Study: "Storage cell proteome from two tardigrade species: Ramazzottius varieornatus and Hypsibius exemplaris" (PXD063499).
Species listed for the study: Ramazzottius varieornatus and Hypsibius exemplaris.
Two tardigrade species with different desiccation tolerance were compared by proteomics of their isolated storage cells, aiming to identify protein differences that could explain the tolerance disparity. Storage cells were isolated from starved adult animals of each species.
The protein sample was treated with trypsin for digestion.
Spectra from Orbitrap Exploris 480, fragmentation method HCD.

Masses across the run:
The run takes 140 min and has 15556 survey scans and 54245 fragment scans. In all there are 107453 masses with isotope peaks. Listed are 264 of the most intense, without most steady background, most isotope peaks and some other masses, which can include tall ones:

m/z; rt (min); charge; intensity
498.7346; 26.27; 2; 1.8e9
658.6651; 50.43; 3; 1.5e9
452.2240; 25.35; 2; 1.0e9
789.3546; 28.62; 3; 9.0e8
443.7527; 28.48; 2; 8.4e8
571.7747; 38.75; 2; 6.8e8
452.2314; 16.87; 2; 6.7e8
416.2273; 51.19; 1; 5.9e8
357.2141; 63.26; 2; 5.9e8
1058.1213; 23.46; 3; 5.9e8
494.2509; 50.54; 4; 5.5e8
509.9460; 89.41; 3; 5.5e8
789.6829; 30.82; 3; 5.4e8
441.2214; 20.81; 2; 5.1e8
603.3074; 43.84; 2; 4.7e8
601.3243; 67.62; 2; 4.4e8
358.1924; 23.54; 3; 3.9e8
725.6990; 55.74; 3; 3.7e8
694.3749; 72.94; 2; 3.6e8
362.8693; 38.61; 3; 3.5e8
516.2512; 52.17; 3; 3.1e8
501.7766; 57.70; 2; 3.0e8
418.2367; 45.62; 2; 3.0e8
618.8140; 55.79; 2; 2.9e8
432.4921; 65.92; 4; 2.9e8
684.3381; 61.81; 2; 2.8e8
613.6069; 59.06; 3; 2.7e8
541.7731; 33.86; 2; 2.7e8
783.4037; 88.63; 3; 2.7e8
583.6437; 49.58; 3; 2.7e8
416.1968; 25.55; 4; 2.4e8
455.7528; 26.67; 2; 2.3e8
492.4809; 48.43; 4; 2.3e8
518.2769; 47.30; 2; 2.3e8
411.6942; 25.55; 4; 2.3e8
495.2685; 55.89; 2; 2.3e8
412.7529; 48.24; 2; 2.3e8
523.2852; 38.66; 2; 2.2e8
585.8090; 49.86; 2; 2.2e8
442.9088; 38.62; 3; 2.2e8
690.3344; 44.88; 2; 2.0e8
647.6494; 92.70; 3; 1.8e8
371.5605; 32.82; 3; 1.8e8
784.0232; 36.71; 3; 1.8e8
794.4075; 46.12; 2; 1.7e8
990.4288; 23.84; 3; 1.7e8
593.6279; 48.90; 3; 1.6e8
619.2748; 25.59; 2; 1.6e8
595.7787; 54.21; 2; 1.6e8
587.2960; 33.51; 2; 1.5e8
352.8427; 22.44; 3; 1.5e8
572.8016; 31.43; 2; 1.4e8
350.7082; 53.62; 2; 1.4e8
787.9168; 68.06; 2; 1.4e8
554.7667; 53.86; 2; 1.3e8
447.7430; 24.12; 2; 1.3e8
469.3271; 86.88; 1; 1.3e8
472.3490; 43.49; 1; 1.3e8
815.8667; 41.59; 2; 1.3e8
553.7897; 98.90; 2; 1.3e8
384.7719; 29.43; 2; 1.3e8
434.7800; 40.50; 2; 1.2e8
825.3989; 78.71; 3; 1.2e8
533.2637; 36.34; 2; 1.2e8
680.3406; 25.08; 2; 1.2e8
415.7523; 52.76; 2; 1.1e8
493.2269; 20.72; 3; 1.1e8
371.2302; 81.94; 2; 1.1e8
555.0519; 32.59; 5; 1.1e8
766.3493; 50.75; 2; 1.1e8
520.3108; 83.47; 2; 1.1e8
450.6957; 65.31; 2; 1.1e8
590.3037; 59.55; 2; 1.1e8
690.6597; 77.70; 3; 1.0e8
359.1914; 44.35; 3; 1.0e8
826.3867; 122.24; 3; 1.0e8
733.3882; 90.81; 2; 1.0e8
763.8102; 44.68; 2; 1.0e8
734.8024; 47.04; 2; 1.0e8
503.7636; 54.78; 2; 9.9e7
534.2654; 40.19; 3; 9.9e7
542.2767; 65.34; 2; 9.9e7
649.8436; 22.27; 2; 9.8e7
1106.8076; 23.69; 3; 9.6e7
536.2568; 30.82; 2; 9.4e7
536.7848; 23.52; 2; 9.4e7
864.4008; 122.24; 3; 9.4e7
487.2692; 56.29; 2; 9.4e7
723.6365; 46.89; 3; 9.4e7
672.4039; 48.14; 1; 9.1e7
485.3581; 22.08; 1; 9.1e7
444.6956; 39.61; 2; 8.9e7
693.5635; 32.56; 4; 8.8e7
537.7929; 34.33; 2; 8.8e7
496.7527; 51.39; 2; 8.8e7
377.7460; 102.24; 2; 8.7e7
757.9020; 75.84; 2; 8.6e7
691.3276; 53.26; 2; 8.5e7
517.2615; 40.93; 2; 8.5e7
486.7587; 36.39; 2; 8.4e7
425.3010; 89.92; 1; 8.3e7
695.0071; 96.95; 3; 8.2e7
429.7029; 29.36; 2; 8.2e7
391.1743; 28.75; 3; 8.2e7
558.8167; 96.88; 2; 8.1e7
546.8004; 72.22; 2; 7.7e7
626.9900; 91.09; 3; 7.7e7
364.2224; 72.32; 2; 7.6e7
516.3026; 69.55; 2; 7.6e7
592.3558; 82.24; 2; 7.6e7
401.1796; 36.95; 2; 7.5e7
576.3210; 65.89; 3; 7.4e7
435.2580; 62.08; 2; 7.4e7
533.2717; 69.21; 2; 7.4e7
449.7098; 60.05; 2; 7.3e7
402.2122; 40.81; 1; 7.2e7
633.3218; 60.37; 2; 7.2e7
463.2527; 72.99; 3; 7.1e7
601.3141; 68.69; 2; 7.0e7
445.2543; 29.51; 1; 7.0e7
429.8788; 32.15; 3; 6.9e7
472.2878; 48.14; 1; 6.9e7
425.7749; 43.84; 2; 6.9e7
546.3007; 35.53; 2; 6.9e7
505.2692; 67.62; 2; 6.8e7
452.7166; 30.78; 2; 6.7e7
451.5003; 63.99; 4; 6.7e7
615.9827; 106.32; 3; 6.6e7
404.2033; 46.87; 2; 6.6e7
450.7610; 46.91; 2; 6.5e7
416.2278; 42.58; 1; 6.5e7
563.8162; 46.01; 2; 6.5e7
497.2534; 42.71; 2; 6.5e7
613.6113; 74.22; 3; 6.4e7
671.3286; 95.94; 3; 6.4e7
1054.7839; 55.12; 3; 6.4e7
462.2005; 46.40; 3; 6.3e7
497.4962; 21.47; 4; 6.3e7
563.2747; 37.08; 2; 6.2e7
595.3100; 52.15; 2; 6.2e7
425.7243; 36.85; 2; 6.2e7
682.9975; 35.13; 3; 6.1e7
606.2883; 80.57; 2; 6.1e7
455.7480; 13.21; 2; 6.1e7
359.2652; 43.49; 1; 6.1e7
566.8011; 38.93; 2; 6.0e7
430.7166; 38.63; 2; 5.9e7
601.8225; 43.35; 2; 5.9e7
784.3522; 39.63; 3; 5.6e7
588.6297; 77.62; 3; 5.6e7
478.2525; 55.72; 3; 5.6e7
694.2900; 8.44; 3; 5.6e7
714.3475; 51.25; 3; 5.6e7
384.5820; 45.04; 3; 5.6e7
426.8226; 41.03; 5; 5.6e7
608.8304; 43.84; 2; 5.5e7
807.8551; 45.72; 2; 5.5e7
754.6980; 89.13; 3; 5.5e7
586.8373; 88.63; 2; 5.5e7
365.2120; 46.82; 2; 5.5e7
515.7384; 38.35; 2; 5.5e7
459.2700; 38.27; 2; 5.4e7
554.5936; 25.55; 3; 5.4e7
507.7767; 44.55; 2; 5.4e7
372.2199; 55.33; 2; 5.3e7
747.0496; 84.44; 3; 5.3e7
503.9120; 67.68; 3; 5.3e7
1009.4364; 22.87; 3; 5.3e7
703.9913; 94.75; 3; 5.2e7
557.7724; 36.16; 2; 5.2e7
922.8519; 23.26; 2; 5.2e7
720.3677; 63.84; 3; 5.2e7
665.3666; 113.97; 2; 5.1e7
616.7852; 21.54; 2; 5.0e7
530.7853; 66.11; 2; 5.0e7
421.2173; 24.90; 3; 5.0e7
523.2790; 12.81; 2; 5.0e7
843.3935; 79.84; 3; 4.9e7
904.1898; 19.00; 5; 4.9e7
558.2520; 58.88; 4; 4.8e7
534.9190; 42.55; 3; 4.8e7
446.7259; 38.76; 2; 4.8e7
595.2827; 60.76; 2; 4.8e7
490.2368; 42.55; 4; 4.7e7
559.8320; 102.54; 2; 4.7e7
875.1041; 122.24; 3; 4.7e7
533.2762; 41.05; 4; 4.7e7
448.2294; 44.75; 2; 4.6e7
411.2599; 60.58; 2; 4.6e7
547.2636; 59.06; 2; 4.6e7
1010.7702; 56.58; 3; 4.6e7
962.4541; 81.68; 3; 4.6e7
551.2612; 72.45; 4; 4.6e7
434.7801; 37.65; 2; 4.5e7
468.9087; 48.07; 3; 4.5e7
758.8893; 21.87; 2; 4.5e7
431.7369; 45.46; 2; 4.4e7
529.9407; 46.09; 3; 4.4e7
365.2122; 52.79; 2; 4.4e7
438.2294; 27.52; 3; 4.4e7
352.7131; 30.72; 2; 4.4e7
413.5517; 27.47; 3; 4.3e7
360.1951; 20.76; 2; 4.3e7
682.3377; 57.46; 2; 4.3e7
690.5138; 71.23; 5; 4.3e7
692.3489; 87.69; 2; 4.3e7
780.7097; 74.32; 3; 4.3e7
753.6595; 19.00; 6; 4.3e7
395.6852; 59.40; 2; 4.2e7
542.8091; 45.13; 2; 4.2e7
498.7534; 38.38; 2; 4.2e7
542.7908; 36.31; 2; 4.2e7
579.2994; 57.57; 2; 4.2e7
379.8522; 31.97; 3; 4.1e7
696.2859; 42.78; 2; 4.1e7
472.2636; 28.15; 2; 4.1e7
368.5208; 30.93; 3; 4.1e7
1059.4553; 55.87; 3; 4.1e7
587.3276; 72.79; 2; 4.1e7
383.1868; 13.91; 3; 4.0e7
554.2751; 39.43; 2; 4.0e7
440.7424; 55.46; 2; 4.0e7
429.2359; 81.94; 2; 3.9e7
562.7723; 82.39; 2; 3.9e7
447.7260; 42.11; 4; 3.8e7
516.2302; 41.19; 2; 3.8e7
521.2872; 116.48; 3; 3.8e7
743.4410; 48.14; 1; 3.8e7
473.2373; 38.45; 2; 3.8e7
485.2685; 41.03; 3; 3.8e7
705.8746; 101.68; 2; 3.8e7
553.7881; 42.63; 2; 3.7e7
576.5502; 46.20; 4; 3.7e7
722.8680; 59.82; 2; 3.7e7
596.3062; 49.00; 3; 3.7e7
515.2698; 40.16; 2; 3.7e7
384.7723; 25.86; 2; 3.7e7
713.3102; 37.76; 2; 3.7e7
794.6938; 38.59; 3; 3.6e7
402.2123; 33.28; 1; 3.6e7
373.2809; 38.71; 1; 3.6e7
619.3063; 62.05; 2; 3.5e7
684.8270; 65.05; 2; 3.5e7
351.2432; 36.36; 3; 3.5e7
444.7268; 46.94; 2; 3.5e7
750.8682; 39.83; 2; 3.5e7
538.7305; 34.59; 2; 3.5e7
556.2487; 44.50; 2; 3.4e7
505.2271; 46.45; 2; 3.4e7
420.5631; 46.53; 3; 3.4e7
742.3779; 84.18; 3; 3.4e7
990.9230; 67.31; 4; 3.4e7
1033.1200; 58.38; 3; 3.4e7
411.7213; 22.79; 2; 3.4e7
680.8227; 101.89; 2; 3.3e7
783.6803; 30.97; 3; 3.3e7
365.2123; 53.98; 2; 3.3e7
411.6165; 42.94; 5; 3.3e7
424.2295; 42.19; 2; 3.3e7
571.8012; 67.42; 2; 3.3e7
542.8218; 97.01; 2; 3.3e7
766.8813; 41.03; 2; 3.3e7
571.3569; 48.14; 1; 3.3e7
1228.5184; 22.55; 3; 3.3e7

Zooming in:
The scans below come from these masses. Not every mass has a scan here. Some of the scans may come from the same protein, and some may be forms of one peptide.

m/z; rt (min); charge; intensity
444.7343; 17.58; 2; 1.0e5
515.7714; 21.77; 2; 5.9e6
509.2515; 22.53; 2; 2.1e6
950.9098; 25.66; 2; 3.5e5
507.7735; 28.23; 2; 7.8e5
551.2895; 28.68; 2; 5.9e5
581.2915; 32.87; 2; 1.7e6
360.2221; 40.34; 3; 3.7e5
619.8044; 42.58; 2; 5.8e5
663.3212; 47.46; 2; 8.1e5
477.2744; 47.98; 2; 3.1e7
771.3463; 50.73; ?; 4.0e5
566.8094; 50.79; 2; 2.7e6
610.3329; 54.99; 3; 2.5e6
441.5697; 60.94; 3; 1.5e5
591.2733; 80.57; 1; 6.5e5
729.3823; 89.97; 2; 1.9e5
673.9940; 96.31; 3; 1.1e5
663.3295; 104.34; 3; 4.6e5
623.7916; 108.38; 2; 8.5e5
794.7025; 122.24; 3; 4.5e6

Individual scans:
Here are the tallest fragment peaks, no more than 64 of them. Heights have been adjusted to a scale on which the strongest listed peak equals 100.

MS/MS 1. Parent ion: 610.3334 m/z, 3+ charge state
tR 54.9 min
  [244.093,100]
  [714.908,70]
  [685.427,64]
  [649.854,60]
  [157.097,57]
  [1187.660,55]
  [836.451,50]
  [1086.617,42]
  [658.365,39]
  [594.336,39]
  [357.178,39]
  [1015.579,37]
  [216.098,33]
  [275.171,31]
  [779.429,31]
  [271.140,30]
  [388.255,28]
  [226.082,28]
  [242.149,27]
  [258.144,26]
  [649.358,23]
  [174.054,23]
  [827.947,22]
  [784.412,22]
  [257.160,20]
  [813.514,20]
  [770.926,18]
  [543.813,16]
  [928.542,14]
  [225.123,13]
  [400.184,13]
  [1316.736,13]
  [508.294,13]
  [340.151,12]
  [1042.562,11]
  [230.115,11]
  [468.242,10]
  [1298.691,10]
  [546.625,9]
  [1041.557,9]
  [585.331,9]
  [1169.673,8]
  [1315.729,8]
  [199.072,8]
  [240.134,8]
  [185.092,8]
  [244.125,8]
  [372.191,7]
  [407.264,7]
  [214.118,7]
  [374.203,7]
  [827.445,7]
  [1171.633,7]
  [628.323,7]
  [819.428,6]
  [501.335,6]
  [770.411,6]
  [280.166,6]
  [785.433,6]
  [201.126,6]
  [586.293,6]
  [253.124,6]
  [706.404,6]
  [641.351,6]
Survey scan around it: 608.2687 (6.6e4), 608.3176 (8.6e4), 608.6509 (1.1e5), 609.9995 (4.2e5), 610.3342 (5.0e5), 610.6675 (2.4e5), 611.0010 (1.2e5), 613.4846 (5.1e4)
Matches:
1. GVNELQTASDKPSILQK picked at isotope +1	99%
Protein: Uncharacterized protein (RvY_05747-1, A0A1D1UZ42)
Ions assigned: 244.093 is internal-NE | 714.908 is y13²⁺ | 685.427 is y6 | 649.854 is y12-NH3²⁺ | 157.097 is b2 | 1187.660 is y11 | 836.451 is y15²⁺ | 1086.617 is y10 | 658.365 is y12²⁺ | 594.336 is y11²⁺ | 357.178 is internal-NEL | 1015.579 is y9 | 216.098 is internal-NE-CO | 275.171 is y2 | 779.429 is y14²⁺ | 271.140 is b3 | 388.255 is y3 | 226.082 is internal-NE-H2O | 242.149 is internal-LQ | 258.144 is y2-NH3 | 649.358 is y12-H2O²⁺ | 827.947 is y15-H2O²⁺ 13C | 257.160 is y2-H2O | 813.514 is y7 | 543.813 is y10²⁺ | 928.542 is y8 | 400.184 is b4 | 1316.736 is y12 13C | 508.294 is y9²⁺ | 230.115 is internal-QT | 1298.691 is y12-NH3 | 585.331 is y11-H2O²⁺ | 1315.729 is y12 | 185.092 is internal-PS | 372.191 is a4 | 407.264 is y7²⁺ | 214.118 is internal-VN | 827.445 is y15-H2O²⁺

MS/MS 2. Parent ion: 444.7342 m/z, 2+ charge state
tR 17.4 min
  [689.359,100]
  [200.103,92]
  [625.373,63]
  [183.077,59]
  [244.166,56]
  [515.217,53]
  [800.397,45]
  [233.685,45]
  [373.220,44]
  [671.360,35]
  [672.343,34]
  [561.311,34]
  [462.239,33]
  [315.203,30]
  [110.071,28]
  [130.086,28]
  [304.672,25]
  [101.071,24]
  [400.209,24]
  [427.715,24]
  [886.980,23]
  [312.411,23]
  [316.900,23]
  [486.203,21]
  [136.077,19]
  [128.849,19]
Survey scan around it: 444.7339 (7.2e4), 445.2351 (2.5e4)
Matches:
1. AQQVM(ox)APK	99%
Protein: Uncharacterized protein (RvY_05747-1, A0A1D1UZ42)
Ions assigned: 689.359 is y6 | 200.103 is b2 | 183.077 is b2-NH3 | 244.166 is y2 | 800.397 is y7-NH3 | 672.343 is y6-NH3 | 561.311 is y5 | 462.239 is y4 | 315.203 is y3 | 130.086 is y1-NH3 | 101.071 is immonium Q

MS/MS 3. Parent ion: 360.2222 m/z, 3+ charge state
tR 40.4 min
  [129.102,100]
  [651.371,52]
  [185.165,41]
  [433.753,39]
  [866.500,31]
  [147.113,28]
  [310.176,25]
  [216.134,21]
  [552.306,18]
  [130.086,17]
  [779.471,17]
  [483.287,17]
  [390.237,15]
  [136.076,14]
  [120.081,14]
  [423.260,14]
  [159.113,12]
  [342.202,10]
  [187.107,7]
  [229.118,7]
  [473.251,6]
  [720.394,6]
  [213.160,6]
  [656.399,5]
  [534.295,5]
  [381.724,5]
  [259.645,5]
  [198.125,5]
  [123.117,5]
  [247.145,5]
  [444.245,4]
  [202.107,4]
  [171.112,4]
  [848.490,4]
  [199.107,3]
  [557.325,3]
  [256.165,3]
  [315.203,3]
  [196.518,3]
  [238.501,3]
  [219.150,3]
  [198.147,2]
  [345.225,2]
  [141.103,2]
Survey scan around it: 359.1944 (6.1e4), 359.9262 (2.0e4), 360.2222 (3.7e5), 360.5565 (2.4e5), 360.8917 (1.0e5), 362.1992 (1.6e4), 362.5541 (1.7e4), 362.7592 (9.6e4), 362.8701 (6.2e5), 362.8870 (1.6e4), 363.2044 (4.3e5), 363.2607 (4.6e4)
Matches:
1. IVSKVELYK	99%
Protein: peptidylprolyl isomerase (RvY_02474-1, A0A1D1UN63)
Ions assigned: 129.102 is y1-H2O | 651.371 is y5 | 185.165 is a2 | 433.753 is y7²⁺ | 866.500 is y7 | 147.113 is y1 | 310.176 is y2 | 216.134 is internal-SK | 552.306 is y4 | 130.086 is y1-NH3 | 779.471 is y6 | 483.287 is y8²⁺ | 390.237 is y6²⁺ | 136.076 is immonium Y | 423.260 is y3 | 159.113 is internal-VS-CO | 342.202 is internal-VEL | 187.107 is internal-VS | 229.118 is internal-VE | 213.160 is b2 | 656.399 is b6 | 534.295 is y4-H2O | 381.724 is y6-NH3²⁺ | 198.125 is internal-SK-H2O | 444.245 is internal-SKVE | 848.490 is y7-H2O | 315.203 is internal-VSK

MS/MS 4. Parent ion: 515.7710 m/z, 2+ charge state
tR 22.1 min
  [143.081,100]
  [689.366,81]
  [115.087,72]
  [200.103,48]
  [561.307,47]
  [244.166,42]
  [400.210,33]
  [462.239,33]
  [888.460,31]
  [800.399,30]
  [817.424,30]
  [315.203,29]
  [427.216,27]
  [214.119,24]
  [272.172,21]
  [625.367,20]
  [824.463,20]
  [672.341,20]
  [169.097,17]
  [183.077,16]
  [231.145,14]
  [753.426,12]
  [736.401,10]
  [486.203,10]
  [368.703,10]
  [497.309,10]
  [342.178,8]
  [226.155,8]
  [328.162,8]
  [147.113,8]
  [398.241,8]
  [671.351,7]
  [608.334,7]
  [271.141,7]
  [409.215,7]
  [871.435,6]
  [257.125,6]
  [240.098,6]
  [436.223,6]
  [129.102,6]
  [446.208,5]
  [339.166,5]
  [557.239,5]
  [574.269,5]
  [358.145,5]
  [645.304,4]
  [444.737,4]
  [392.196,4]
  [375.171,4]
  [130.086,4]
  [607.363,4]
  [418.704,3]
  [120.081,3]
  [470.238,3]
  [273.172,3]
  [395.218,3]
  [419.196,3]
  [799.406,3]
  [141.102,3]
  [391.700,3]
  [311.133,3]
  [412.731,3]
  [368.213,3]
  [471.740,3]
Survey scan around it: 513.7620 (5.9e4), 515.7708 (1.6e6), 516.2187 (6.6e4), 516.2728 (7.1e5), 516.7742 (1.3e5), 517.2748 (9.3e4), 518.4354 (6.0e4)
Relative to scan 2, the neutral mass is about 142.07 Da heavier. The peaks in common include scan 2's y2, y3, y4, y5 and y6. Shifted by that mass: that scan's b2 to 342.178 (b4 here).
Matches:
1. AAAQQVM(ox)APK	99%
Protein: Uncharacterized protein (RvY_05747-1, A0A1D1UZ42)
Ions assigned: 143.081 is b2 | 689.366 is y6 | 115.087 is a2 | 200.103 is internal-AQ | 561.307 is y5 | 244.166 is y2 | 462.239 is y4 | 888.460 is y8 | 800.399 is y7-NH3 | 817.424 is y7 | 315.203 is y3 | 214.119 is b3 | 625.367 is y6-CH4SO | 824.463 is y8-CH4SO | 672.341 is y6-NH3 | 169.097 is internal-AP | 753.426 is y7-CH4SO | 497.309 is y5-CH4SO | 342.178 is b4 | 226.155 is y2-H2O | 328.162 is internal-AQQ | 147.113 is y1 | 398.241 is y4-CH4SO | 271.141 is internal-AAQ | 409.215 is y7²⁺ | 871.435 is y8-NH3 | 257.125 is internal-QQ | 436.223 is y8-NH3²⁺ | 129.102 is y1-H2O | 446.208 is internal-QVM(ox)A | 444.737 is y8²⁺ | 375.171 is internal-QVM(ox) | 130.086 is y1-NH3 | 470.238 is b5 | 141.102 is internal-AP-CO | 471.740 is y9-NH3²⁺

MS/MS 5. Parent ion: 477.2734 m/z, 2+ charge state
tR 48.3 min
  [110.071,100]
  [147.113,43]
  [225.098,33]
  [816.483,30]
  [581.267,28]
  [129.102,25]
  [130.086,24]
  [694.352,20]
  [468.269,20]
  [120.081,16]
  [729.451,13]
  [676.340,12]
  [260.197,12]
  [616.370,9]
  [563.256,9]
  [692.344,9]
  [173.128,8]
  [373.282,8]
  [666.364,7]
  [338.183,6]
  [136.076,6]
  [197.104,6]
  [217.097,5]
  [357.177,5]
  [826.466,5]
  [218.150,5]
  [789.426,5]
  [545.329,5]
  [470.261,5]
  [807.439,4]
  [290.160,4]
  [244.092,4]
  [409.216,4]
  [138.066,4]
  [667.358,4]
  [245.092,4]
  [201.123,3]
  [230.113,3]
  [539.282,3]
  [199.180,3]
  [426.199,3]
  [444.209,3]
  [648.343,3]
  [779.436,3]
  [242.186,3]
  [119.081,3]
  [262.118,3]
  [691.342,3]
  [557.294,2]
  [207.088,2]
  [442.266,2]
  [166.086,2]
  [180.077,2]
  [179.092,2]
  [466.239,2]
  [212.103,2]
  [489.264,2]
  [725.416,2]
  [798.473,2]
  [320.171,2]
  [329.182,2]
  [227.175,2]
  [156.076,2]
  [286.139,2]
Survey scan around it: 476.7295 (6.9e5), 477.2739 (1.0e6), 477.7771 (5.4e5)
Matches:
1. HSIAGDLLK	99%
Protein: Uncharacterized protein (RvY_05747-1, A0A1D1UZ42)
Ions assigned: 110.071 is immonium H | 147.113 is y1 | 225.098 is b2 | 816.483 is y8 | 581.267 is b6 | 129.102 is y1-H2O | 130.086 is y1-NH3 | 694.352 is b7 | 468.269 is parent-H2O²⁺ | 729.451 is y7 | 676.340 is b7-H2O | 260.197 is y2 | 616.370 is y6 | 563.256 is b6-H2O | 173.128 is internal-SI-CO | 373.282 is y3 | 338.183 is b3 | 197.104 is a2 | 357.177 is internal-IAGD | 789.426 is b8-H2O | 545.329 is y5 | 807.439 is b8 | 244.092 is internal-AGD | 409.216 is b4 | 201.123 is internal-SI | 199.180 is internal-LL-CO | 779.436 is a8 | 242.186 is y2-H2O | 207.088 is b2-H2O | 466.239 is b5 | 798.473 is y8-H2O | 320.171 is b3-H2O | 329.182 is internal-SIAG | 227.175 is internal-LL | 286.139 is internal-GDL

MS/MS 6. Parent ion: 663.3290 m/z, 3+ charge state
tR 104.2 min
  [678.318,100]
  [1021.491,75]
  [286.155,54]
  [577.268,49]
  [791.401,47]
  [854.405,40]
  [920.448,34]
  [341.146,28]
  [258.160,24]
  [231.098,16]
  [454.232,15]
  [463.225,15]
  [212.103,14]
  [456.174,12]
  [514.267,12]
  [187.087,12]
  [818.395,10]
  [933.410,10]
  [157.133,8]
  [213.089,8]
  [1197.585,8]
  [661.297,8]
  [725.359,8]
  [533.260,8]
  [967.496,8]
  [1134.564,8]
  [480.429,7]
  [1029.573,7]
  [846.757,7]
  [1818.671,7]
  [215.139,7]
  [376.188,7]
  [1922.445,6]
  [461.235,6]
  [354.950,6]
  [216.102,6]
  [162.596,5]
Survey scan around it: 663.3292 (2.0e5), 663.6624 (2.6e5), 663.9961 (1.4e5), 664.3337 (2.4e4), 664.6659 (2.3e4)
Matches:
1. VWLDPNEITEITNSNSR	99%
Protein: Ribosomal protein L19 (BV898_04922, A0A1W0X151, Hypsibius exemplaris)
Ions assigned: 678.318 is y6 | 1021.491 is y9 | 286.155 is b2 | 577.268 is y5 | 791.401 is y7 | 854.405 is b7 | 920.448 is y8 | 341.146 is internal-PNE | 258.160 is a2 | 231.098 is internal-TE | 454.232 is internal-PNEI | 463.225 is y4 | 212.103 is internal-PN | 456.174 is internal-DPNE | 514.267 is b4 | 213.089 is internal-DP | 1197.585 is b10 | 661.297 is y6-NH3 | 725.359 is b6 | 967.496 is b8 | 1134.564 is y10 | 215.139 is internal-IT | 376.188 is y3

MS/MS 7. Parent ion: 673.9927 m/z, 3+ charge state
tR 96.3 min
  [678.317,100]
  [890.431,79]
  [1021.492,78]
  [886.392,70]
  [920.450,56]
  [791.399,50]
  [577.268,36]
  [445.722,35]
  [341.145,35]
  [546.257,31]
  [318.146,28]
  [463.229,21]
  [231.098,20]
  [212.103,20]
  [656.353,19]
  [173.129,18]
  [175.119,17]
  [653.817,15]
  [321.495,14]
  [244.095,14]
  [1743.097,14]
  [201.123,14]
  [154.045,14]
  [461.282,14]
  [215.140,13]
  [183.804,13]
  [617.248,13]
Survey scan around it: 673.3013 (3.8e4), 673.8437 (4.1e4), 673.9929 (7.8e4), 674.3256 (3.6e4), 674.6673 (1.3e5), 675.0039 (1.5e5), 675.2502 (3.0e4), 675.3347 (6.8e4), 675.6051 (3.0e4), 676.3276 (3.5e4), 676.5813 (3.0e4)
Relative to scan 6, this peptide measures about 31.99 Da heavier. The peaks in common include scan 6's y4, y5, y6, y7, y8 and y9. Moved by the same mass: scan 6's b2 to 318.146, b4 to 546.257, b7 to 886.392.
Matches:
1. VW(diox)LDPNEITEITNSNSR	90%
Protein: Ribosomal protein L19 (BV898_04922, A0A1W0X151, Hypsibius exemplaris)
Ions assigned: 678.317 is y6 | 1021.492 is y9 | 886.392 is b7 | 920.450 is y8 | 791.399 is y7 | 577.268 is y5 | 341.145 is internal-PNE | 546.257 is b4 | 318.146 is b2 | 463.229 is y4 | 231.098 is internal-TE | 212.103 is internal-PN | 175.119 is y1 | 244.095 is internal-NE | 215.140 is internal-IT

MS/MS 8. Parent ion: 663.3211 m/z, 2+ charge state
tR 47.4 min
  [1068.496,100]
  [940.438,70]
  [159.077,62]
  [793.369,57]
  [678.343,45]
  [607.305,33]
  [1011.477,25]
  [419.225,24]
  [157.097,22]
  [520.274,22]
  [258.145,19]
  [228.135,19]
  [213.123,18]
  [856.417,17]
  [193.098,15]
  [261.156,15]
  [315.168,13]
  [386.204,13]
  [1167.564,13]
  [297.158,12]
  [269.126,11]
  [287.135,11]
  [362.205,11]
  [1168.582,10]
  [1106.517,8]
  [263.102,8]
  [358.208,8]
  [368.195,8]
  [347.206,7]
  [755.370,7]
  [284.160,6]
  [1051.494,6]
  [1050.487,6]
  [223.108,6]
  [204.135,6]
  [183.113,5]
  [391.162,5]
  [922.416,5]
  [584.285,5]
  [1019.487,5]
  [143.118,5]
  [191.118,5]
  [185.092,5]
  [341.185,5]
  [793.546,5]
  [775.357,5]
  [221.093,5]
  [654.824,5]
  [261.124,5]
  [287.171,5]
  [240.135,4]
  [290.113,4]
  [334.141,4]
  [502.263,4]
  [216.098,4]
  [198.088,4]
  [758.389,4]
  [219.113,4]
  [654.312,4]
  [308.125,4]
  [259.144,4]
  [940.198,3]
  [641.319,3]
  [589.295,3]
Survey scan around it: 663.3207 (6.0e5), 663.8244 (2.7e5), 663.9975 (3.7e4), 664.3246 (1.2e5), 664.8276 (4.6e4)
Matches:
1. SAVGAFDASTGTGGK	99%
Protein: Uncharacterized protein (RvY_05747-1, A0A1D1UZ42)
Ions assigned: 1068.496 is y12 | 940.438 is y10 | 159.077 is b2 | 793.369 is y9 | 678.343 is y8 | 607.305 is y7 | 1011.477 is y11 | 419.225 is y5 | 157.097 is internal-VG | 520.274 is y6 | 258.145 is b3 | 228.135 is internal-AVG | 261.156 is y3 | 315.168 is b4 | 386.204 is b5 | 1167.564 is y13 | 297.158 is b4-H2O | 362.205 is y4 | 263.102 is internal-FD | 358.208 is a5 | 368.195 is b5-H2O | 1051.494 is y12-H2O 13C | 1050.487 is y12-H2O | 204.135 is y2 | 391.162 is internal-GAFD | 584.285 is y13²⁺ | 191.118 is internal-AF-CO | 775.357 is y9-H2O | 287.171 is a4 | 240.135 is b3-H2O | 334.141 is internal-AFD | 502.263 is y6-H2O | 216.098 is internal-GTG | 198.088 is internal-GTG-H2O | 219.113 is internal-AF | 654.312 is parent-H2O²⁺ | 589.295 is y7-H2O

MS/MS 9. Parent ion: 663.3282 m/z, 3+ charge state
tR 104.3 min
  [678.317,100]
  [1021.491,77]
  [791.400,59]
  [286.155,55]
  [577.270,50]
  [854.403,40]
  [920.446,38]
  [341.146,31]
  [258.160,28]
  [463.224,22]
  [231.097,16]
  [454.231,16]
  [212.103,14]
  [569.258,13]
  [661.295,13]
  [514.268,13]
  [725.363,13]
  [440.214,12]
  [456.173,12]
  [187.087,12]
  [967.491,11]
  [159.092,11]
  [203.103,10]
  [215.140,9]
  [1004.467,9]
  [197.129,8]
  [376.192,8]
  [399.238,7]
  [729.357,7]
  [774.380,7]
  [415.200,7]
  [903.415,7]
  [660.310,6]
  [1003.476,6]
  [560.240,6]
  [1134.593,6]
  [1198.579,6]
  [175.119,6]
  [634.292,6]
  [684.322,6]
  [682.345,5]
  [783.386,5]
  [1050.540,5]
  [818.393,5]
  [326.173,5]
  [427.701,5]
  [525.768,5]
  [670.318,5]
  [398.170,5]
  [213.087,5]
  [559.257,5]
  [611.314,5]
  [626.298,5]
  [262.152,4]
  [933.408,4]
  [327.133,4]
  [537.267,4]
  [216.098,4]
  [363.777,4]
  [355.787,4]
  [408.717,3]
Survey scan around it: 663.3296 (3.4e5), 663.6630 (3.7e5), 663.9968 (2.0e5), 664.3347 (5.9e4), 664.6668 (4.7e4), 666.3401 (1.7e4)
Same precursor as scan 6 and at about the same time. Recurring here: scan 6's b8, y3, y4, y5, y6, y7, y8 and y9.
Matches:
1. VWLDPNEITEITNSNSR	99%
Protein: Ribosomal protein L19 (BV898_04922, A0A1W0X151, Hypsibius exemplaris)
Ions assigned: 678.317 is y6 | 1021.491 is y9 | 791.400 is y7 | 286.155 is b2 | 577.270 is y5 | 854.403 is b7 | 920.446 is y8 | 341.146 is internal-PNE | 258.160 is a2 | 463.224 is y4 | 231.097 is internal-TE | 454.231 is internal-PNEI | 212.103 is internal-PN | 661.295 is y6-NH3 | 514.268 is b4 | 725.363 is b6 | 440.214 is internal-LDPN | 456.173 is internal-DPNE | 967.491 is b8 | 159.092 is immonium W | 203.103 is internal-TE-CO | 215.140 is internal-IT | 1004.467 is y9-NH3 | 197.129 is internal-IT-H2O | 376.192 is y3 | 399.238 is b3 | 729.357 is y13-NH3²⁺ | 774.380 is y7-NH3 | 415.200 is internal-WLD | 903.415 is y8-NH3 | 660.310 is y6-H2O | 1003.476 is y9-H2O | 560.240 is y5-NH3 | 175.119 is y1 | 684.322 is internal-PNEITE | 1050.540 is b9-H2O | 326.173 is internal-LDP | 213.087 is internal-DP | 559.257 is y5-H2O | 611.314 is b5 | 262.152 is y2 | 216.098 is internal-TN

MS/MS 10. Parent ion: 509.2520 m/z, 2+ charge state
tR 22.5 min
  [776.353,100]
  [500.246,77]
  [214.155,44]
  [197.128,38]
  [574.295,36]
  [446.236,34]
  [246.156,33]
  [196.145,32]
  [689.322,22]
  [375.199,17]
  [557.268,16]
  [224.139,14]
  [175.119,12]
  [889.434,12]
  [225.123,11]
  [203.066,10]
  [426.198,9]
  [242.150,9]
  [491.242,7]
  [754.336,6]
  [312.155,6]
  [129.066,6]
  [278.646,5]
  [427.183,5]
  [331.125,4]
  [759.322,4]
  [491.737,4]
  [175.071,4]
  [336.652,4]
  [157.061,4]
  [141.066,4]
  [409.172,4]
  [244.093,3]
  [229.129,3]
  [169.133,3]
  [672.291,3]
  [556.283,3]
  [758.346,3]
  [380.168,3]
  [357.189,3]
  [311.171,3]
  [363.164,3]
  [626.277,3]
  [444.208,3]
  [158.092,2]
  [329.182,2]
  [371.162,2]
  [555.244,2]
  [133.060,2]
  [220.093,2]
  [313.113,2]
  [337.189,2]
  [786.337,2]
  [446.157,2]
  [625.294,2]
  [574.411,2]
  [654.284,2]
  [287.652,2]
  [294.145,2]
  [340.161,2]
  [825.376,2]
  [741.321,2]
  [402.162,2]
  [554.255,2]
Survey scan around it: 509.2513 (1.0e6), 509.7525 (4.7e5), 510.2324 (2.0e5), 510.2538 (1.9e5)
Matches:
1. QLSDQAEAR	99%
Protein: Ribosomal protein L19 (BV898_04922, A0A1W0X151, Hypsibius exemplaris)
Ions assigned: 776.353 is y7 | 500.246 is parent-H2O²⁺ | 214.155 is a2 | 574.295 is y5 | 446.236 is y4 | 246.156 is y2 | 689.322 is y6 | 375.199 is y3 | 557.268 is y5-NH3 | 224.139 is b2-H2O | 175.119 is y1 | 889.434 is y8 | 225.123 is b2-NH3 | 203.066 is internal-SD | 426.198 is b4-H2O | 242.150 is b2 | 754.336 is b7-H2O | 312.155 is b3-NH3 | 278.646 is y5-H2O²⁺ | 427.183 is b4-NH3 | 331.125 is internal-SDQ | 759.322 is y7-NH3 | 175.071 is internal-SD-CO | 336.652 is y6-NH3²⁺ | 244.093 is internal-DQ | 229.129 is y2-NH3 | 672.291 is y6-NH3 | 556.283 is y5-H2O | 758.346 is y7-H2O | 380.168 is y7-NH3²⁺ | 357.189 is y3-H2O | 311.171 is b3-H2O | 626.277 is b6-NH3 | 444.208 is b4 | 158.092 is y1-NH3 | 329.182 is b3 | 555.244 is b5-NH3 | 313.113 is internal-SDQ-H2O | 625.294 is b6-H2O | 287.652 is y5²⁺ | 825.376 is b8-H2O | 402.162 is internal-SDQA | 554.255 is b5-H2O

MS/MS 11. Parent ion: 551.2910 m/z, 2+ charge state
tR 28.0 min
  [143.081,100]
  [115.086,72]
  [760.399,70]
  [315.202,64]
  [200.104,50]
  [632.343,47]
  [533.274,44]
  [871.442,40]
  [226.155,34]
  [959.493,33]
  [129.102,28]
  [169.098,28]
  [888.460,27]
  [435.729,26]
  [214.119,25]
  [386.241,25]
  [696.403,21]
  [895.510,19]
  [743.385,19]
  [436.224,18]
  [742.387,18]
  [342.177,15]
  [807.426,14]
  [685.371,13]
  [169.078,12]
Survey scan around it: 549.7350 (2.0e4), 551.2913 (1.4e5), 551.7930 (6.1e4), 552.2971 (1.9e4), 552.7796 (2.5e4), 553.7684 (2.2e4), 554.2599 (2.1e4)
Relative to scan 4, this peptide measures about 71.04 Da heavier. Recurring here: that scan's b2, b3 and b4. Moved by the same mass: scan 4's y2 to 315.202 (y3 here), y3 to 386.241 (y4 here), y4 to 533.274 (y5 here), y5 to 632.343 (y6 here), y6 to 760.399 (y7 here).
Matches:
1. AAAQQVM(ox)APKA	99%
Protein: Uncharacterized protein (RvY_05747-1, A0A1D1UZ42)
Ions assigned: 143.081 is b2 | 115.086 is a2 | 760.399 is y7 | 315.202 is y3 | 200.104 is internal-AQ | 632.343 is y6 | 533.274 is y5 | 871.442 is y8-NH3 | 226.155 is internal-PK | 959.493 is y9 | 169.098 is internal-AP | 888.460 is y8 | 214.119 is b3 | 386.241 is y4 | 696.403 is y7-CH4SO | 436.224 is y8-NH3²⁺ | 342.177 is b4

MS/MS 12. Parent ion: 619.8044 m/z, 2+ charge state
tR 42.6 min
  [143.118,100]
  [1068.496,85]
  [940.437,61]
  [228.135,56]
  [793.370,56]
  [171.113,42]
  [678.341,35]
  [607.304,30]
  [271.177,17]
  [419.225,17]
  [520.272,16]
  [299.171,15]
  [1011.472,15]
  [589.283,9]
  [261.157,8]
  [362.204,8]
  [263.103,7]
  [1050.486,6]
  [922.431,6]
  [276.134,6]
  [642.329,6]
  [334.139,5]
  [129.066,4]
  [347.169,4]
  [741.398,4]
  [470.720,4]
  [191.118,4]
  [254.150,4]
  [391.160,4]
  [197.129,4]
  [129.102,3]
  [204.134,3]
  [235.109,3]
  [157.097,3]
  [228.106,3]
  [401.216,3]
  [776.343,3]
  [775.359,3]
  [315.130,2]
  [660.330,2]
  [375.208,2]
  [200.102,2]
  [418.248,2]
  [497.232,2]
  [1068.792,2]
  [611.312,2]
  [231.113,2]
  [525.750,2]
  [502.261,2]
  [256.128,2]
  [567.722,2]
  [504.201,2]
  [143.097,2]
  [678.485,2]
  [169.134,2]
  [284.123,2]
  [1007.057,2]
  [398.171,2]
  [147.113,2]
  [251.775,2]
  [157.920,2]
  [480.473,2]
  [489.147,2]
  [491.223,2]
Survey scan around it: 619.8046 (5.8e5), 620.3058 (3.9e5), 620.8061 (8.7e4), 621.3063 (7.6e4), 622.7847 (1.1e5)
Relative to scan 8, the neutral mass is about 87.03 Da lighter. Recurring here: that scan's y5, y6, y7, y8, y9, y10, y11 and y12. Moved by the same mass: that scan's b3 to 171.113 (b2 here), b4 to 228.135 (b3 here), b5 to 299.171 (b4 here).
Matches:
1. AVGAFDASTGTGGK	99%
Protein: Uncharacterized protein (RvY_05747-1, A0A1D1UZ42)
Ions assigned: 143.118 is a2 | 1068.496 is y12 | 940.437 is y10 | 228.135 is b3 | 793.370 is y9 | 171.113 is b2 | 678.341 is y8 | 607.304 is y7 | 271.177 is a4 | 419.225 is y5 | 520.272 is y6 | 299.171 is b4 | 1011.472 is y11 | 261.157 is y3 | 362.204 is y4 | 263.103 is internal-FD | 1050.486 is y12-H2O | 922.431 is y10-H2O | 276.134 is internal-GAF | 334.139 is internal-AFD | 129.066 is internal-GA | 470.720 is y10²⁺ | 391.160 is internal-GAFD | 129.102 is y1-H2O | 204.134 is y2 | 235.109 is internal-FD-CO | 157.097 is internal-VG | 401.216 is y5-H2O | 776.343 is y9-NH3 | 775.359 is y9-H2O | 660.330 is y8-H2O | 497.232 is y11-H2O²⁺ | 525.750 is y12-H2O²⁺ | 502.261 is y6-H2O | 147.113 is y1

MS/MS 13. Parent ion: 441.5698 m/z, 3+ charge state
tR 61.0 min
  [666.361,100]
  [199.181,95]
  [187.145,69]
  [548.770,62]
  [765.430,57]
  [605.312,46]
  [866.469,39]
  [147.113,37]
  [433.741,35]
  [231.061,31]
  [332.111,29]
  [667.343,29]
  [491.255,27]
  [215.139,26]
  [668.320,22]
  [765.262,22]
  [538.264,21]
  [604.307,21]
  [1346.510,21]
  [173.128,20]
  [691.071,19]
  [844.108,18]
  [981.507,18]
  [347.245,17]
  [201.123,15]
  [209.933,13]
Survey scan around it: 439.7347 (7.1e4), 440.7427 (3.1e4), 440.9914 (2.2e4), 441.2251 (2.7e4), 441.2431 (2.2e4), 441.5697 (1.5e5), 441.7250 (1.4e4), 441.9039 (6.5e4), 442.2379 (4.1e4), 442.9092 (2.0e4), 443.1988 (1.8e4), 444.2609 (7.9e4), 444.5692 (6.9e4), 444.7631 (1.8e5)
Matches:
1. LLDDTVFRSEK	99%
Protein: Proteasome subunit alpha type (RvY_09823-1, A0A1D1VF45)
Ions assigned: 666.361 is y5 | 199.181 is a2 | 548.770 is y9²⁺ | 765.430 is y6 | 605.312 is y10²⁺ | 866.469 is y7 | 147.113 is y1 | 433.741 is y7²⁺ | 231.061 is internal-DD | 332.111 is internal-DDT | 491.255 is y8²⁺ | 173.128 is internal-TV-CO | 981.507 is y8 | 201.123 is internal-TV

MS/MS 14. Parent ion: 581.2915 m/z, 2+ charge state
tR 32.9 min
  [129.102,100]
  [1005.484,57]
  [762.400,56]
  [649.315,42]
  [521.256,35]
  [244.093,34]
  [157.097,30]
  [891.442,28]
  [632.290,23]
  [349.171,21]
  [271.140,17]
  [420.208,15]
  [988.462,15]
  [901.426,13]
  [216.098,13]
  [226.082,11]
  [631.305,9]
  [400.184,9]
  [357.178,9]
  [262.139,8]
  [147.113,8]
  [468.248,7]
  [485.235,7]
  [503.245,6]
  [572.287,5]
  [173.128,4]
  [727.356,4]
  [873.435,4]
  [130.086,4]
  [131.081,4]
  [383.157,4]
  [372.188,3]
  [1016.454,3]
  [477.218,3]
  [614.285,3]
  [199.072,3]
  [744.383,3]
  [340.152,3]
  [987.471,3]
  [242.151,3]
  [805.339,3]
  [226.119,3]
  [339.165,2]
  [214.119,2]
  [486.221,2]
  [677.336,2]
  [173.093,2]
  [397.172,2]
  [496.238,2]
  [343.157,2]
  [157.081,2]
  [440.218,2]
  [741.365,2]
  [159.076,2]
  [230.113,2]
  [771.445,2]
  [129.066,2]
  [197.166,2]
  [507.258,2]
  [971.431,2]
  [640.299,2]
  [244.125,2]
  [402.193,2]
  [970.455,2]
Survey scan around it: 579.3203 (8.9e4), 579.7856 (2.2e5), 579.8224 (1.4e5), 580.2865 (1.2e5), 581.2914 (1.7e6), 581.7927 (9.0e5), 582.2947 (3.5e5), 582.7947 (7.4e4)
Matches:
1. GVNELQTASDK	99%
Protein: Uncharacterized protein (RvY_05747-1, A0A1D1UZ42)
Ions assigned: 129.102 is a2 | 1005.484 is y9 | 762.400 is y7 | 649.315 is y6 | 521.256 is y5 | 244.093 is internal-NE | 157.097 is b2 | 891.442 is y8 | 632.290 is y6-NH3 | 349.171 is y3 | 271.140 is b3 | 420.208 is y4 | 988.462 is y9-NH3 | 216.098 is internal-NE-CO | 226.082 is internal-NE-H2O | 631.305 is y6-H2O | 400.184 is b4 | 357.178 is internal-NEL | 262.139 is y2 | 147.113 is y1 | 485.235 is internal-NELQ | 503.245 is y9²⁺ | 572.287 is parent-H2O²⁺ | 873.435 is y8-H2O | 130.086 is y1-NH3 | 131.081 is internal-AS-CO | 383.157 is b4-NH3 | 372.188 is a4 | 744.383 is y7-H2O | 987.471 is y9-H2O | 242.151 is internal-LQ | 339.165 is internal-NEL-H2O | 214.119 is internal-VN | 173.093 is internal-TA | 496.238 is b5-NH3 | 159.076 is internal-AS | 230.113 is internal-QT | 402.193 is y4-H2O

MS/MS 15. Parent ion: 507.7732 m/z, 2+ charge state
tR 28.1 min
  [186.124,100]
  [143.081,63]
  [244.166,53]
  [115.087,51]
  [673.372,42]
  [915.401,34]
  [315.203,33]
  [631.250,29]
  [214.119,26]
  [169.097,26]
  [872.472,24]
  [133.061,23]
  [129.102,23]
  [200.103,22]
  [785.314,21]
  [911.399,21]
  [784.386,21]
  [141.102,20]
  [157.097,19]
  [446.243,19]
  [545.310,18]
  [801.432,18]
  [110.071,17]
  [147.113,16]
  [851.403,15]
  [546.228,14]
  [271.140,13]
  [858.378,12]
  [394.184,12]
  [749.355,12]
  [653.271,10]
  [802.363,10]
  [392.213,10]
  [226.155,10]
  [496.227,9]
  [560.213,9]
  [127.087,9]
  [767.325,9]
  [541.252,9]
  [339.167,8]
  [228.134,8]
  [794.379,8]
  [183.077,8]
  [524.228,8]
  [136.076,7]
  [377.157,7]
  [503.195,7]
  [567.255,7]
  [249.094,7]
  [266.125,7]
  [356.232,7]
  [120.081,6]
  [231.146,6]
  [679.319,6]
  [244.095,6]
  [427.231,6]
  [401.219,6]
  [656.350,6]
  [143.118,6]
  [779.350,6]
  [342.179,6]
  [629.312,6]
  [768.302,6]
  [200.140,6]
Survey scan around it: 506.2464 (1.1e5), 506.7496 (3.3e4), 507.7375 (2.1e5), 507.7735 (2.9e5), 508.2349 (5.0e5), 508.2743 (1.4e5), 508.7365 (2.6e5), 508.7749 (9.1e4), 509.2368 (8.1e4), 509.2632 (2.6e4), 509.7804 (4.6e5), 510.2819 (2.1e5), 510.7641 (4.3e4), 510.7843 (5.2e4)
Compared with scan 4, the neutral mass is about 16.00 Da lighter. Shared peaks include that scan's b2, b3, b4, y1, y2 and y3. Shifted by that mass, divided by the ion's charge: that scan's y4 to 446.243, y5 to 545.310, y6 to 673.372, y7 to 801.432, y7²⁺ to 401.219.
Matches:
1. AAAQQVMAPK	99%
Protein: Uncharacterized protein (RvY_05747-1, A0A1D1UZ42)
Ions assigned: 186.124 is a3 | 143.081 is b2 | 244.166 is y2 | 115.087 is a2 | 673.372 is y6 | 315.203 is y3 | 214.119 is b3 | 169.097 is internal-AP | 872.472 is y8 | 129.102 is y1-H2O | 200.103 is internal-AQ | 141.102 is internal-AP-CO | 446.243 is y4 | 545.310 is y5 | 801.432 is y7 | 147.113 is y1 | 851.403 is b9-NH3 | 271.140 is internal-AAQ | 226.155 is y2-H2O | 228.134 is internal-QV | 427.231 is internal-AQQV | 401.219 is y7²⁺ | 656.350 is y6-NH3 | 342.179 is b4 | 200.140 is internal-QV-CO

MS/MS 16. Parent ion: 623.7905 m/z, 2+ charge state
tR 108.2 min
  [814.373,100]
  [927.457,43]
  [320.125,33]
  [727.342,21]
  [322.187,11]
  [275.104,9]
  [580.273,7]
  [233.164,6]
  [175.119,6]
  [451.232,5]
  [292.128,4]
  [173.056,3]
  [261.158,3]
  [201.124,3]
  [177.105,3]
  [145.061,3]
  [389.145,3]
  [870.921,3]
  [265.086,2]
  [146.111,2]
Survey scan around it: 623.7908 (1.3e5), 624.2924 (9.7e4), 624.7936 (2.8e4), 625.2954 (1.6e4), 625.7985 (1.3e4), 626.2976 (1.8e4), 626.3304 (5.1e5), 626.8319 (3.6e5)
Matches:
1. DGFISFEEFR	99%
Protein: peptidylprolyl isomerase (RvY_02474-1, A0A1D1UN63)
Ions assigned: 814.373 is y6 | 927.457 is y7 | 320.125 is b3 | 727.342 is y5 | 322.187 is y2 | 580.273 is y4 | 233.164 is internal-FI-CO | 175.119 is y1 | 451.232 is y3 | 292.128 is a3 | 173.056 is b2 | 261.158 is internal-FI | 201.124 is internal-IS | 145.061 is a2

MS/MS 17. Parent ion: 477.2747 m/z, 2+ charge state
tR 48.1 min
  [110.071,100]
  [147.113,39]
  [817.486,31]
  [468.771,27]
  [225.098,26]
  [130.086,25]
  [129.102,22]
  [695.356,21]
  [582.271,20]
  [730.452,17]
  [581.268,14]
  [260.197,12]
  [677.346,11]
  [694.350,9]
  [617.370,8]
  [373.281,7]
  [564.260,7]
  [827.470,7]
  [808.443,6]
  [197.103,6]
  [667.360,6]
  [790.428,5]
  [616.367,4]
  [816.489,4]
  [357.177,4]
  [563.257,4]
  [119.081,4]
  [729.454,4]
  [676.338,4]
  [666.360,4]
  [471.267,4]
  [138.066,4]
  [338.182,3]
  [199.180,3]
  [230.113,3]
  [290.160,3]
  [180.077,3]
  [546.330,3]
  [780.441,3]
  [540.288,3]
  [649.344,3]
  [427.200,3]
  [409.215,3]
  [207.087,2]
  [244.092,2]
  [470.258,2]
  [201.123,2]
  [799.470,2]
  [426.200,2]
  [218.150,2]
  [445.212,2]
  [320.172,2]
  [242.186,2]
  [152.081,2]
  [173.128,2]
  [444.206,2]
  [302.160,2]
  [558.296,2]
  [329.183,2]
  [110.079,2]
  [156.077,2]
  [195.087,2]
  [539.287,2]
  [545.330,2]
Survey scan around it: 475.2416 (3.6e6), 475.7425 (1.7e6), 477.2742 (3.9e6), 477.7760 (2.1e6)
Same precursor as scan 5 and at about the same time. The peaks in common include scan 5's b7, y1, y2, y3, y5, y6, y7 and y8.
Matches:
1. HSIAGDLLK	99%
Protein: Uncharacterized protein (RvY_05747-1, A0A1D1UZ42)
Ions assigned: 110.071 is immonium H | 147.113 is y1 | 225.098 is b2 | 130.086 is y1-NH3 | 129.102 is y1-H2O | 581.268 is b6 | 260.197 is y2 | 694.350 is b7 | 373.281 is y3 | 197.103 is a2 | 616.367 is y6 | 816.489 is y8 | 357.177 is internal-IAGD | 563.257 is b6-H2O | 729.454 is y7 | 676.338 is b7-H2O | 666.360 is a7 | 338.182 is b3 | 409.215 is b4 | 207.087 is b2-H2O | 244.092 is internal-AGD | 201.123 is internal-SI | 320.172 is b3-H2O | 242.186 is y2-H2O | 173.128 is internal-SI-CO | 329.183 is internal-SIAG | 545.330 is y5

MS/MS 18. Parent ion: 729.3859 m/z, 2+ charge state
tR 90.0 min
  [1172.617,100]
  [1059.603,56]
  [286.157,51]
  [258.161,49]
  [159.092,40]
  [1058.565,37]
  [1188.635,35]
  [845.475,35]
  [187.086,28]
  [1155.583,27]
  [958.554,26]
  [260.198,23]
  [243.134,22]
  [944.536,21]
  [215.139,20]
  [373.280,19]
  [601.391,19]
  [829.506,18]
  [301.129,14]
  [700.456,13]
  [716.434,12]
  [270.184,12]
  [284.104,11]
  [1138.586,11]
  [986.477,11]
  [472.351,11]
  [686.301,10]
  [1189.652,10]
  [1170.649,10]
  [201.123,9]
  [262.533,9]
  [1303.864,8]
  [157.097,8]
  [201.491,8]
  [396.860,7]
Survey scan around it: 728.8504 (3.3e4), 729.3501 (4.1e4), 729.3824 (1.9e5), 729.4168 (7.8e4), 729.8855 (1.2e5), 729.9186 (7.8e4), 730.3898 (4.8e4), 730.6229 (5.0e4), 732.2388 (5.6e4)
Matches:
1. VWNNDEVEVLIK	99%
Protein: Proteasome subunit alpha type (RvY_09823-1, A0A1D1VF45)
Ions assigned: 1172.617 is y10 | 286.157 is b2 | 258.161 is a2 | 159.092 is immonium W | 1058.565 is y9 | 1155.583 is y10-NH3 | 260.198 is y2 | 944.536 is y8 | 373.280 is y3 | 601.391 is y5 | 829.506 is y7 | 301.129 is internal-WN | 700.456 is y6 | 472.351 is y4

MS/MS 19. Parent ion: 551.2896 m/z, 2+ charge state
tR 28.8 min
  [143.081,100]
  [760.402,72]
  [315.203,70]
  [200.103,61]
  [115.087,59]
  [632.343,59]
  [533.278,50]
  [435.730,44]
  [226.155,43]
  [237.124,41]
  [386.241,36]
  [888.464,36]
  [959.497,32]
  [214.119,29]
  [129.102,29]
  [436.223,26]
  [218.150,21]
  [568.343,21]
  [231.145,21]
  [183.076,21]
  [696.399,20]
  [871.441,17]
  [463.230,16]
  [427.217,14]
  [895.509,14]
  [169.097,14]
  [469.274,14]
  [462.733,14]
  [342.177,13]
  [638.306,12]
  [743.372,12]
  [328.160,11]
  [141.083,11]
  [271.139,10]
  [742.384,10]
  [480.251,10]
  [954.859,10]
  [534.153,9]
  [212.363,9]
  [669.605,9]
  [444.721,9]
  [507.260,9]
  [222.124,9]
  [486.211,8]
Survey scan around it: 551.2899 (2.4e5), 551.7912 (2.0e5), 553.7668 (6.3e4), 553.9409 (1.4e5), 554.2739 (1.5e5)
The same precursor as scan 11. The peaks in common include that scan's b4, y3, y4, y5, y6, y7, y8 and y9.
Matches:
1. AAAQQVM(ox)APKA	99%
Protein: Uncharacterized protein (RvY_05747-1, A0A1D1UZ42)
Ions assigned: 143.081 is b2 | 760.402 is y7 | 315.203 is y3 | 200.103 is internal-AQ | 115.087 is a2 | 632.343 is y6 | 533.278 is y5 | 226.155 is internal-PK | 386.241 is y4 | 888.464 is y8 | 959.497 is y9 | 214.119 is b3 | 436.223 is y8-NH3²⁺ | 218.150 is y2 | 568.343 is y6-CH4SO | 871.441 is y8-NH3 | 169.097 is internal-AP | 469.274 is y5-CH4SO | 342.177 is b4 | 743.372 is y7-NH3 | 328.160 is internal-AQQ | 271.139 is internal-AAQ | 480.251 is y9²⁺ | 507.260 is y10-NH3²⁺

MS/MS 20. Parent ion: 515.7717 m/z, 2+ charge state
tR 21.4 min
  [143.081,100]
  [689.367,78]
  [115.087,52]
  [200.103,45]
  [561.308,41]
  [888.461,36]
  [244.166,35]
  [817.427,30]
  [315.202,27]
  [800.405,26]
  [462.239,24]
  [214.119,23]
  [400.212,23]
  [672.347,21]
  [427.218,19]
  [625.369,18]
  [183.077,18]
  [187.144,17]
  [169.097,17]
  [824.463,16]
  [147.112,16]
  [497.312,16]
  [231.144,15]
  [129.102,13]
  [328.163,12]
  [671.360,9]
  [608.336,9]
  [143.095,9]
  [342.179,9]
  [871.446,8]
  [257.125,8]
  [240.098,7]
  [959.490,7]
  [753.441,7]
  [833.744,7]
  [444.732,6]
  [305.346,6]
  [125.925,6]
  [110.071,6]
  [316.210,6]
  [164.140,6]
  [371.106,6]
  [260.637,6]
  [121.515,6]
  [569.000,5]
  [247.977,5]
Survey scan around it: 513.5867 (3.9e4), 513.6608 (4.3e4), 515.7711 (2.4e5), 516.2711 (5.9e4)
The same precursor as scan 4. Shared peaks include that scan's y2, y3, y4, y5, y6, y7, y8 and y8²⁺.
Matches:
1. AAAQQVM(ox)APK	99%
Protein: Uncharacterized protein (RvY_05747-1, A0A1D1UZ42)
Ions assigned: 143.081 is b2 | 689.367 is y6 | 115.087 is a2 | 200.103 is internal-AQ | 561.308 is y5 | 888.461 is y8 | 244.166 is y2 | 817.427 is y7 | 315.202 is y3 | 800.405 is y7-NH3 | 462.239 is y4 | 214.119 is b3 | 672.347 is y6-NH3 | 625.369 is y6-CH4SO | 169.097 is internal-AP | 824.463 is y8-CH4SO | 147.112 is y1 | 497.312 is y5-CH4SO | 129.102 is y1-H2O | 328.163 is internal-AQQ | 342.179 is b4 | 871.446 is y8-NH3 | 257.125 is internal-QQ | 959.490 is y9 | 444.732 is y8²⁺

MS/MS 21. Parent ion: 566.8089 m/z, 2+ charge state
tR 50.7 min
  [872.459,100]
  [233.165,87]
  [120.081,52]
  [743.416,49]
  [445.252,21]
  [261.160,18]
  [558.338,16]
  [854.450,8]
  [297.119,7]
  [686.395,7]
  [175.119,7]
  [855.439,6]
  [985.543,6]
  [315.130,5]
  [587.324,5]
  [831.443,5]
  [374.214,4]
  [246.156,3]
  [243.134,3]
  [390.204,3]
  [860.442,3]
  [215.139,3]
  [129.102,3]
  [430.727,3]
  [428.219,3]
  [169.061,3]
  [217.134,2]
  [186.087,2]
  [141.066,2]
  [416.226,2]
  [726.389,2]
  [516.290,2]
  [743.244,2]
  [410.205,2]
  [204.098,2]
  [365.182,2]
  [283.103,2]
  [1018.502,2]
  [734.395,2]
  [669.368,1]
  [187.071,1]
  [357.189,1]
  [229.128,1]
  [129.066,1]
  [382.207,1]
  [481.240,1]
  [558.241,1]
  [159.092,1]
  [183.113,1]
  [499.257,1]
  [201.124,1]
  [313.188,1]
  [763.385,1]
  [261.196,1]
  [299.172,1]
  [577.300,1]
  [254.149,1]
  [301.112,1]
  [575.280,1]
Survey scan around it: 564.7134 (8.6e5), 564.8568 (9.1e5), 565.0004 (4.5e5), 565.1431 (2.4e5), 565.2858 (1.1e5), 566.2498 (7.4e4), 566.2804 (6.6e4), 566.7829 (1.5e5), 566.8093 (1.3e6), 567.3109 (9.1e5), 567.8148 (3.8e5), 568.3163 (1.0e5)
Matches:
1. FIEGQIAQAR	99%
Protein: peptidylprolyl isomerase (RvY_02474-1, A0A1D1UN63)
Ions assigned: 872.459 is y8 | 233.165 is a2 | 120.081 is immonium F | 743.416 is y7 | 445.252 is y4 | 261.160 is b2 | 558.338 is y5 | 854.450 is y8-H2O | 297.119 is internal-EGQ-H2O | 686.395 is y6 | 175.119 is y1 | 855.439 is y8-NH3 | 985.543 is y9 | 315.130 is internal-EGQ | 374.214 is y3 | 246.156 is y2 | 243.134 is internal-IE | 390.204 is b3 | 215.139 is internal-IE-CO | 169.061 is internal-EG-H2O | 186.087 is internal-GQ | 726.389 is y7-NH3 | 669.368 is y6-NH3 | 187.071 is internal-EG | 357.189 is y3-NH3 | 229.128 is y2-NH3 | 313.188 is internal-QIA | 299.172 is internal-GQI | 575.280 is b5

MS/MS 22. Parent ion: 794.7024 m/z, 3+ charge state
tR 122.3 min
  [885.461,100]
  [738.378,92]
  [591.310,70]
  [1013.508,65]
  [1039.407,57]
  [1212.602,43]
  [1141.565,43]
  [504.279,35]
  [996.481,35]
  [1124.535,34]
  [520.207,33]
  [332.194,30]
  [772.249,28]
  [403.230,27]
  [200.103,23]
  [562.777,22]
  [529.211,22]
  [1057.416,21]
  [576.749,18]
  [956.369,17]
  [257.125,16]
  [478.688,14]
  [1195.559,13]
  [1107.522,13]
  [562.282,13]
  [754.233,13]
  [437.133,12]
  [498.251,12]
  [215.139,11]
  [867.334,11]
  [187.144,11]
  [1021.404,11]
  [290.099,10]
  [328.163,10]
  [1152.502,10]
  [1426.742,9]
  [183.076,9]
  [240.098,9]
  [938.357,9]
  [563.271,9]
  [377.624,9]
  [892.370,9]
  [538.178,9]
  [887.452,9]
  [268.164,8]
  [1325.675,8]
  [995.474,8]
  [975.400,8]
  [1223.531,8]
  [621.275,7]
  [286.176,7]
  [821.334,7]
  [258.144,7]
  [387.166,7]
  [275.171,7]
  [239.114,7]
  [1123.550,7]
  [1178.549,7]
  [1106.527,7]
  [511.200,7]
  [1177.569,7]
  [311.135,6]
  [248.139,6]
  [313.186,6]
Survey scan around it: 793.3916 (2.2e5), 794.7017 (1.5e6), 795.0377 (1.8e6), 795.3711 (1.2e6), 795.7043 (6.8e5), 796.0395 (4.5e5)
Matches:
1. SSDM(ox)TSM(ox)LATLAQQFFSTAGQK	99%
Protein: Uncharacterized protein (RvY_05747-1, A0A1D1UZ42)
Ions assigned: 738.378 is y7 | 591.310 is y6 | 1013.508 is y9 | 1039.407 is b10-H2O | 1212.602 is y11 | 1141.565 is y10 | 504.279 is y5 | 996.481 is y9-NH3 | 1124.535 is y10-NH3 | 332.194 is y3 | 772.249 is b7 | 403.230 is y4 | 200.103 is internal-AQ | 562.777 is y10-NH3²⁺ | 1057.416 is b10 | 956.369 is b9 | 257.125 is internal-QQ | 562.282 is y10-H2O²⁺ | 754.233 is b7-H2O | 437.133 is b4 | 498.251 is y9-H2O²⁺ | 215.139 is internal-TL | 187.144 is internal-TL-CO | 290.099 is b3 | 328.163 is internal-AQQ | 1152.502 is b11-H2O | 1426.742 is y13 | 938.357 is b9-H2O | 892.370 is b9-CH4SO | 538.178 is b5 | 268.164 is internal-LAT-H2O | 1325.675 is y12 | 1223.531 is b12-H2O | 286.176 is internal-LAT | 821.334 is b8-CH4SO | 258.144 is y2-NH3 | 275.171 is y2 | 1123.550 is y10-H2O | 313.186 is internal-LAQ

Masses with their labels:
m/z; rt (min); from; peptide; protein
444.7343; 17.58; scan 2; AQQVM(ox)APK; Uncharacterized protein (A0A1D1UZ42)
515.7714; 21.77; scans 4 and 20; AAAQQVM(ox)APK; Uncharacterized protein (A0A1D1UZ42)
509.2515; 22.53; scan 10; QLSDQAEAR; Ribosomal protein L19 (A0A1W0X151)
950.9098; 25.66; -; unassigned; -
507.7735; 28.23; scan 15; AAAQQVMAPK; Uncharacterized protein (A0A1D1UZ42)
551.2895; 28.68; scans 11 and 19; AAAQQVM(ox)APKA; Uncharacterized protein (A0A1D1UZ42)
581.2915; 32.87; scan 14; GVNELQTASDK; Uncharacterized protein (A0A1D1UZ42)
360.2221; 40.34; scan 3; IVSKVELYK; peptidylprolyl isomerase (A0A1D1UN63)
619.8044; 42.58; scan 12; AVGAFDASTGTGGK; Uncharacterized protein (A0A1D1UZ42)
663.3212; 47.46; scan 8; SAVGAFDASTGTGGK; Uncharacterized protein (A0A1D1UZ42)
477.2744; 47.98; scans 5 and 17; HSIAGDLLK; Uncharacterized protein (A0A1D1UZ42)
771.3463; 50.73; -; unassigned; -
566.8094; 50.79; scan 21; FIEGQIAQAR; peptidylprolyl isomerase (A0A1D1UN63)
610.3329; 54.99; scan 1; GVNELQTASDKPSILQK picked at isotope +1; Uncharacterized protein (A0A1D1UZ42)
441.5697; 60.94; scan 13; LLDDTVFRSEK; Proteasome subunit alpha type (A0A1D1VF45)
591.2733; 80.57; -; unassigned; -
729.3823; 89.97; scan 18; VWNNDEVEVLIK; Proteasome subunit alpha type (A0A1D1VF45)
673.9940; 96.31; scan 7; VW(diox)LDPNEITEITNSNSR; Ribosomal protein L19 (A0A1W0X151)
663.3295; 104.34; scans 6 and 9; VWLDPNEITEITNSNSR; Ribosomal protein L19 (A0A1W0X151)
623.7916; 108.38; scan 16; DGFISFEEFR; peptidylprolyl isomerase (A0A1D1UN63)
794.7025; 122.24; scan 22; SSDM(ox)TSM(ox)LATLAQQFFSTAGQK; Uncharacterized protein (A0A1D1UZ42)

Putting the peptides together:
- Scans 1, 2, 4, 5, 8, 11, 12, 14, 15, 17, 19, 20 and 22: 9 peptides of Uncharacterized protein (RvY_05747-1, A0A1D1UZ42). These scans cover residues 37-75 and 133-167 of its 167 residues.
- Scans 3, 16 and 21: 3 peptides of peptidylprolyl isomerase (RvY_02474-1, A0A1D1UN63). These scans cover residues 151-169 and 196-205 of its 212 residues.
- Scans 6, 7, 9 and 10: 2 peptides of Ribosomal protein L19 (BV898_04922, A0A1W0X151, Hypsibius exemplaris). These scans cover residues 74-90 and 206-214 of its 249 residues.
- Scans 13 and 18: 2 peptides of Proteasome subunit alpha type (RvY_09823-1, A0A1D1VF45). These scans cover residues 55-65 and 228-239 of its 266 residues.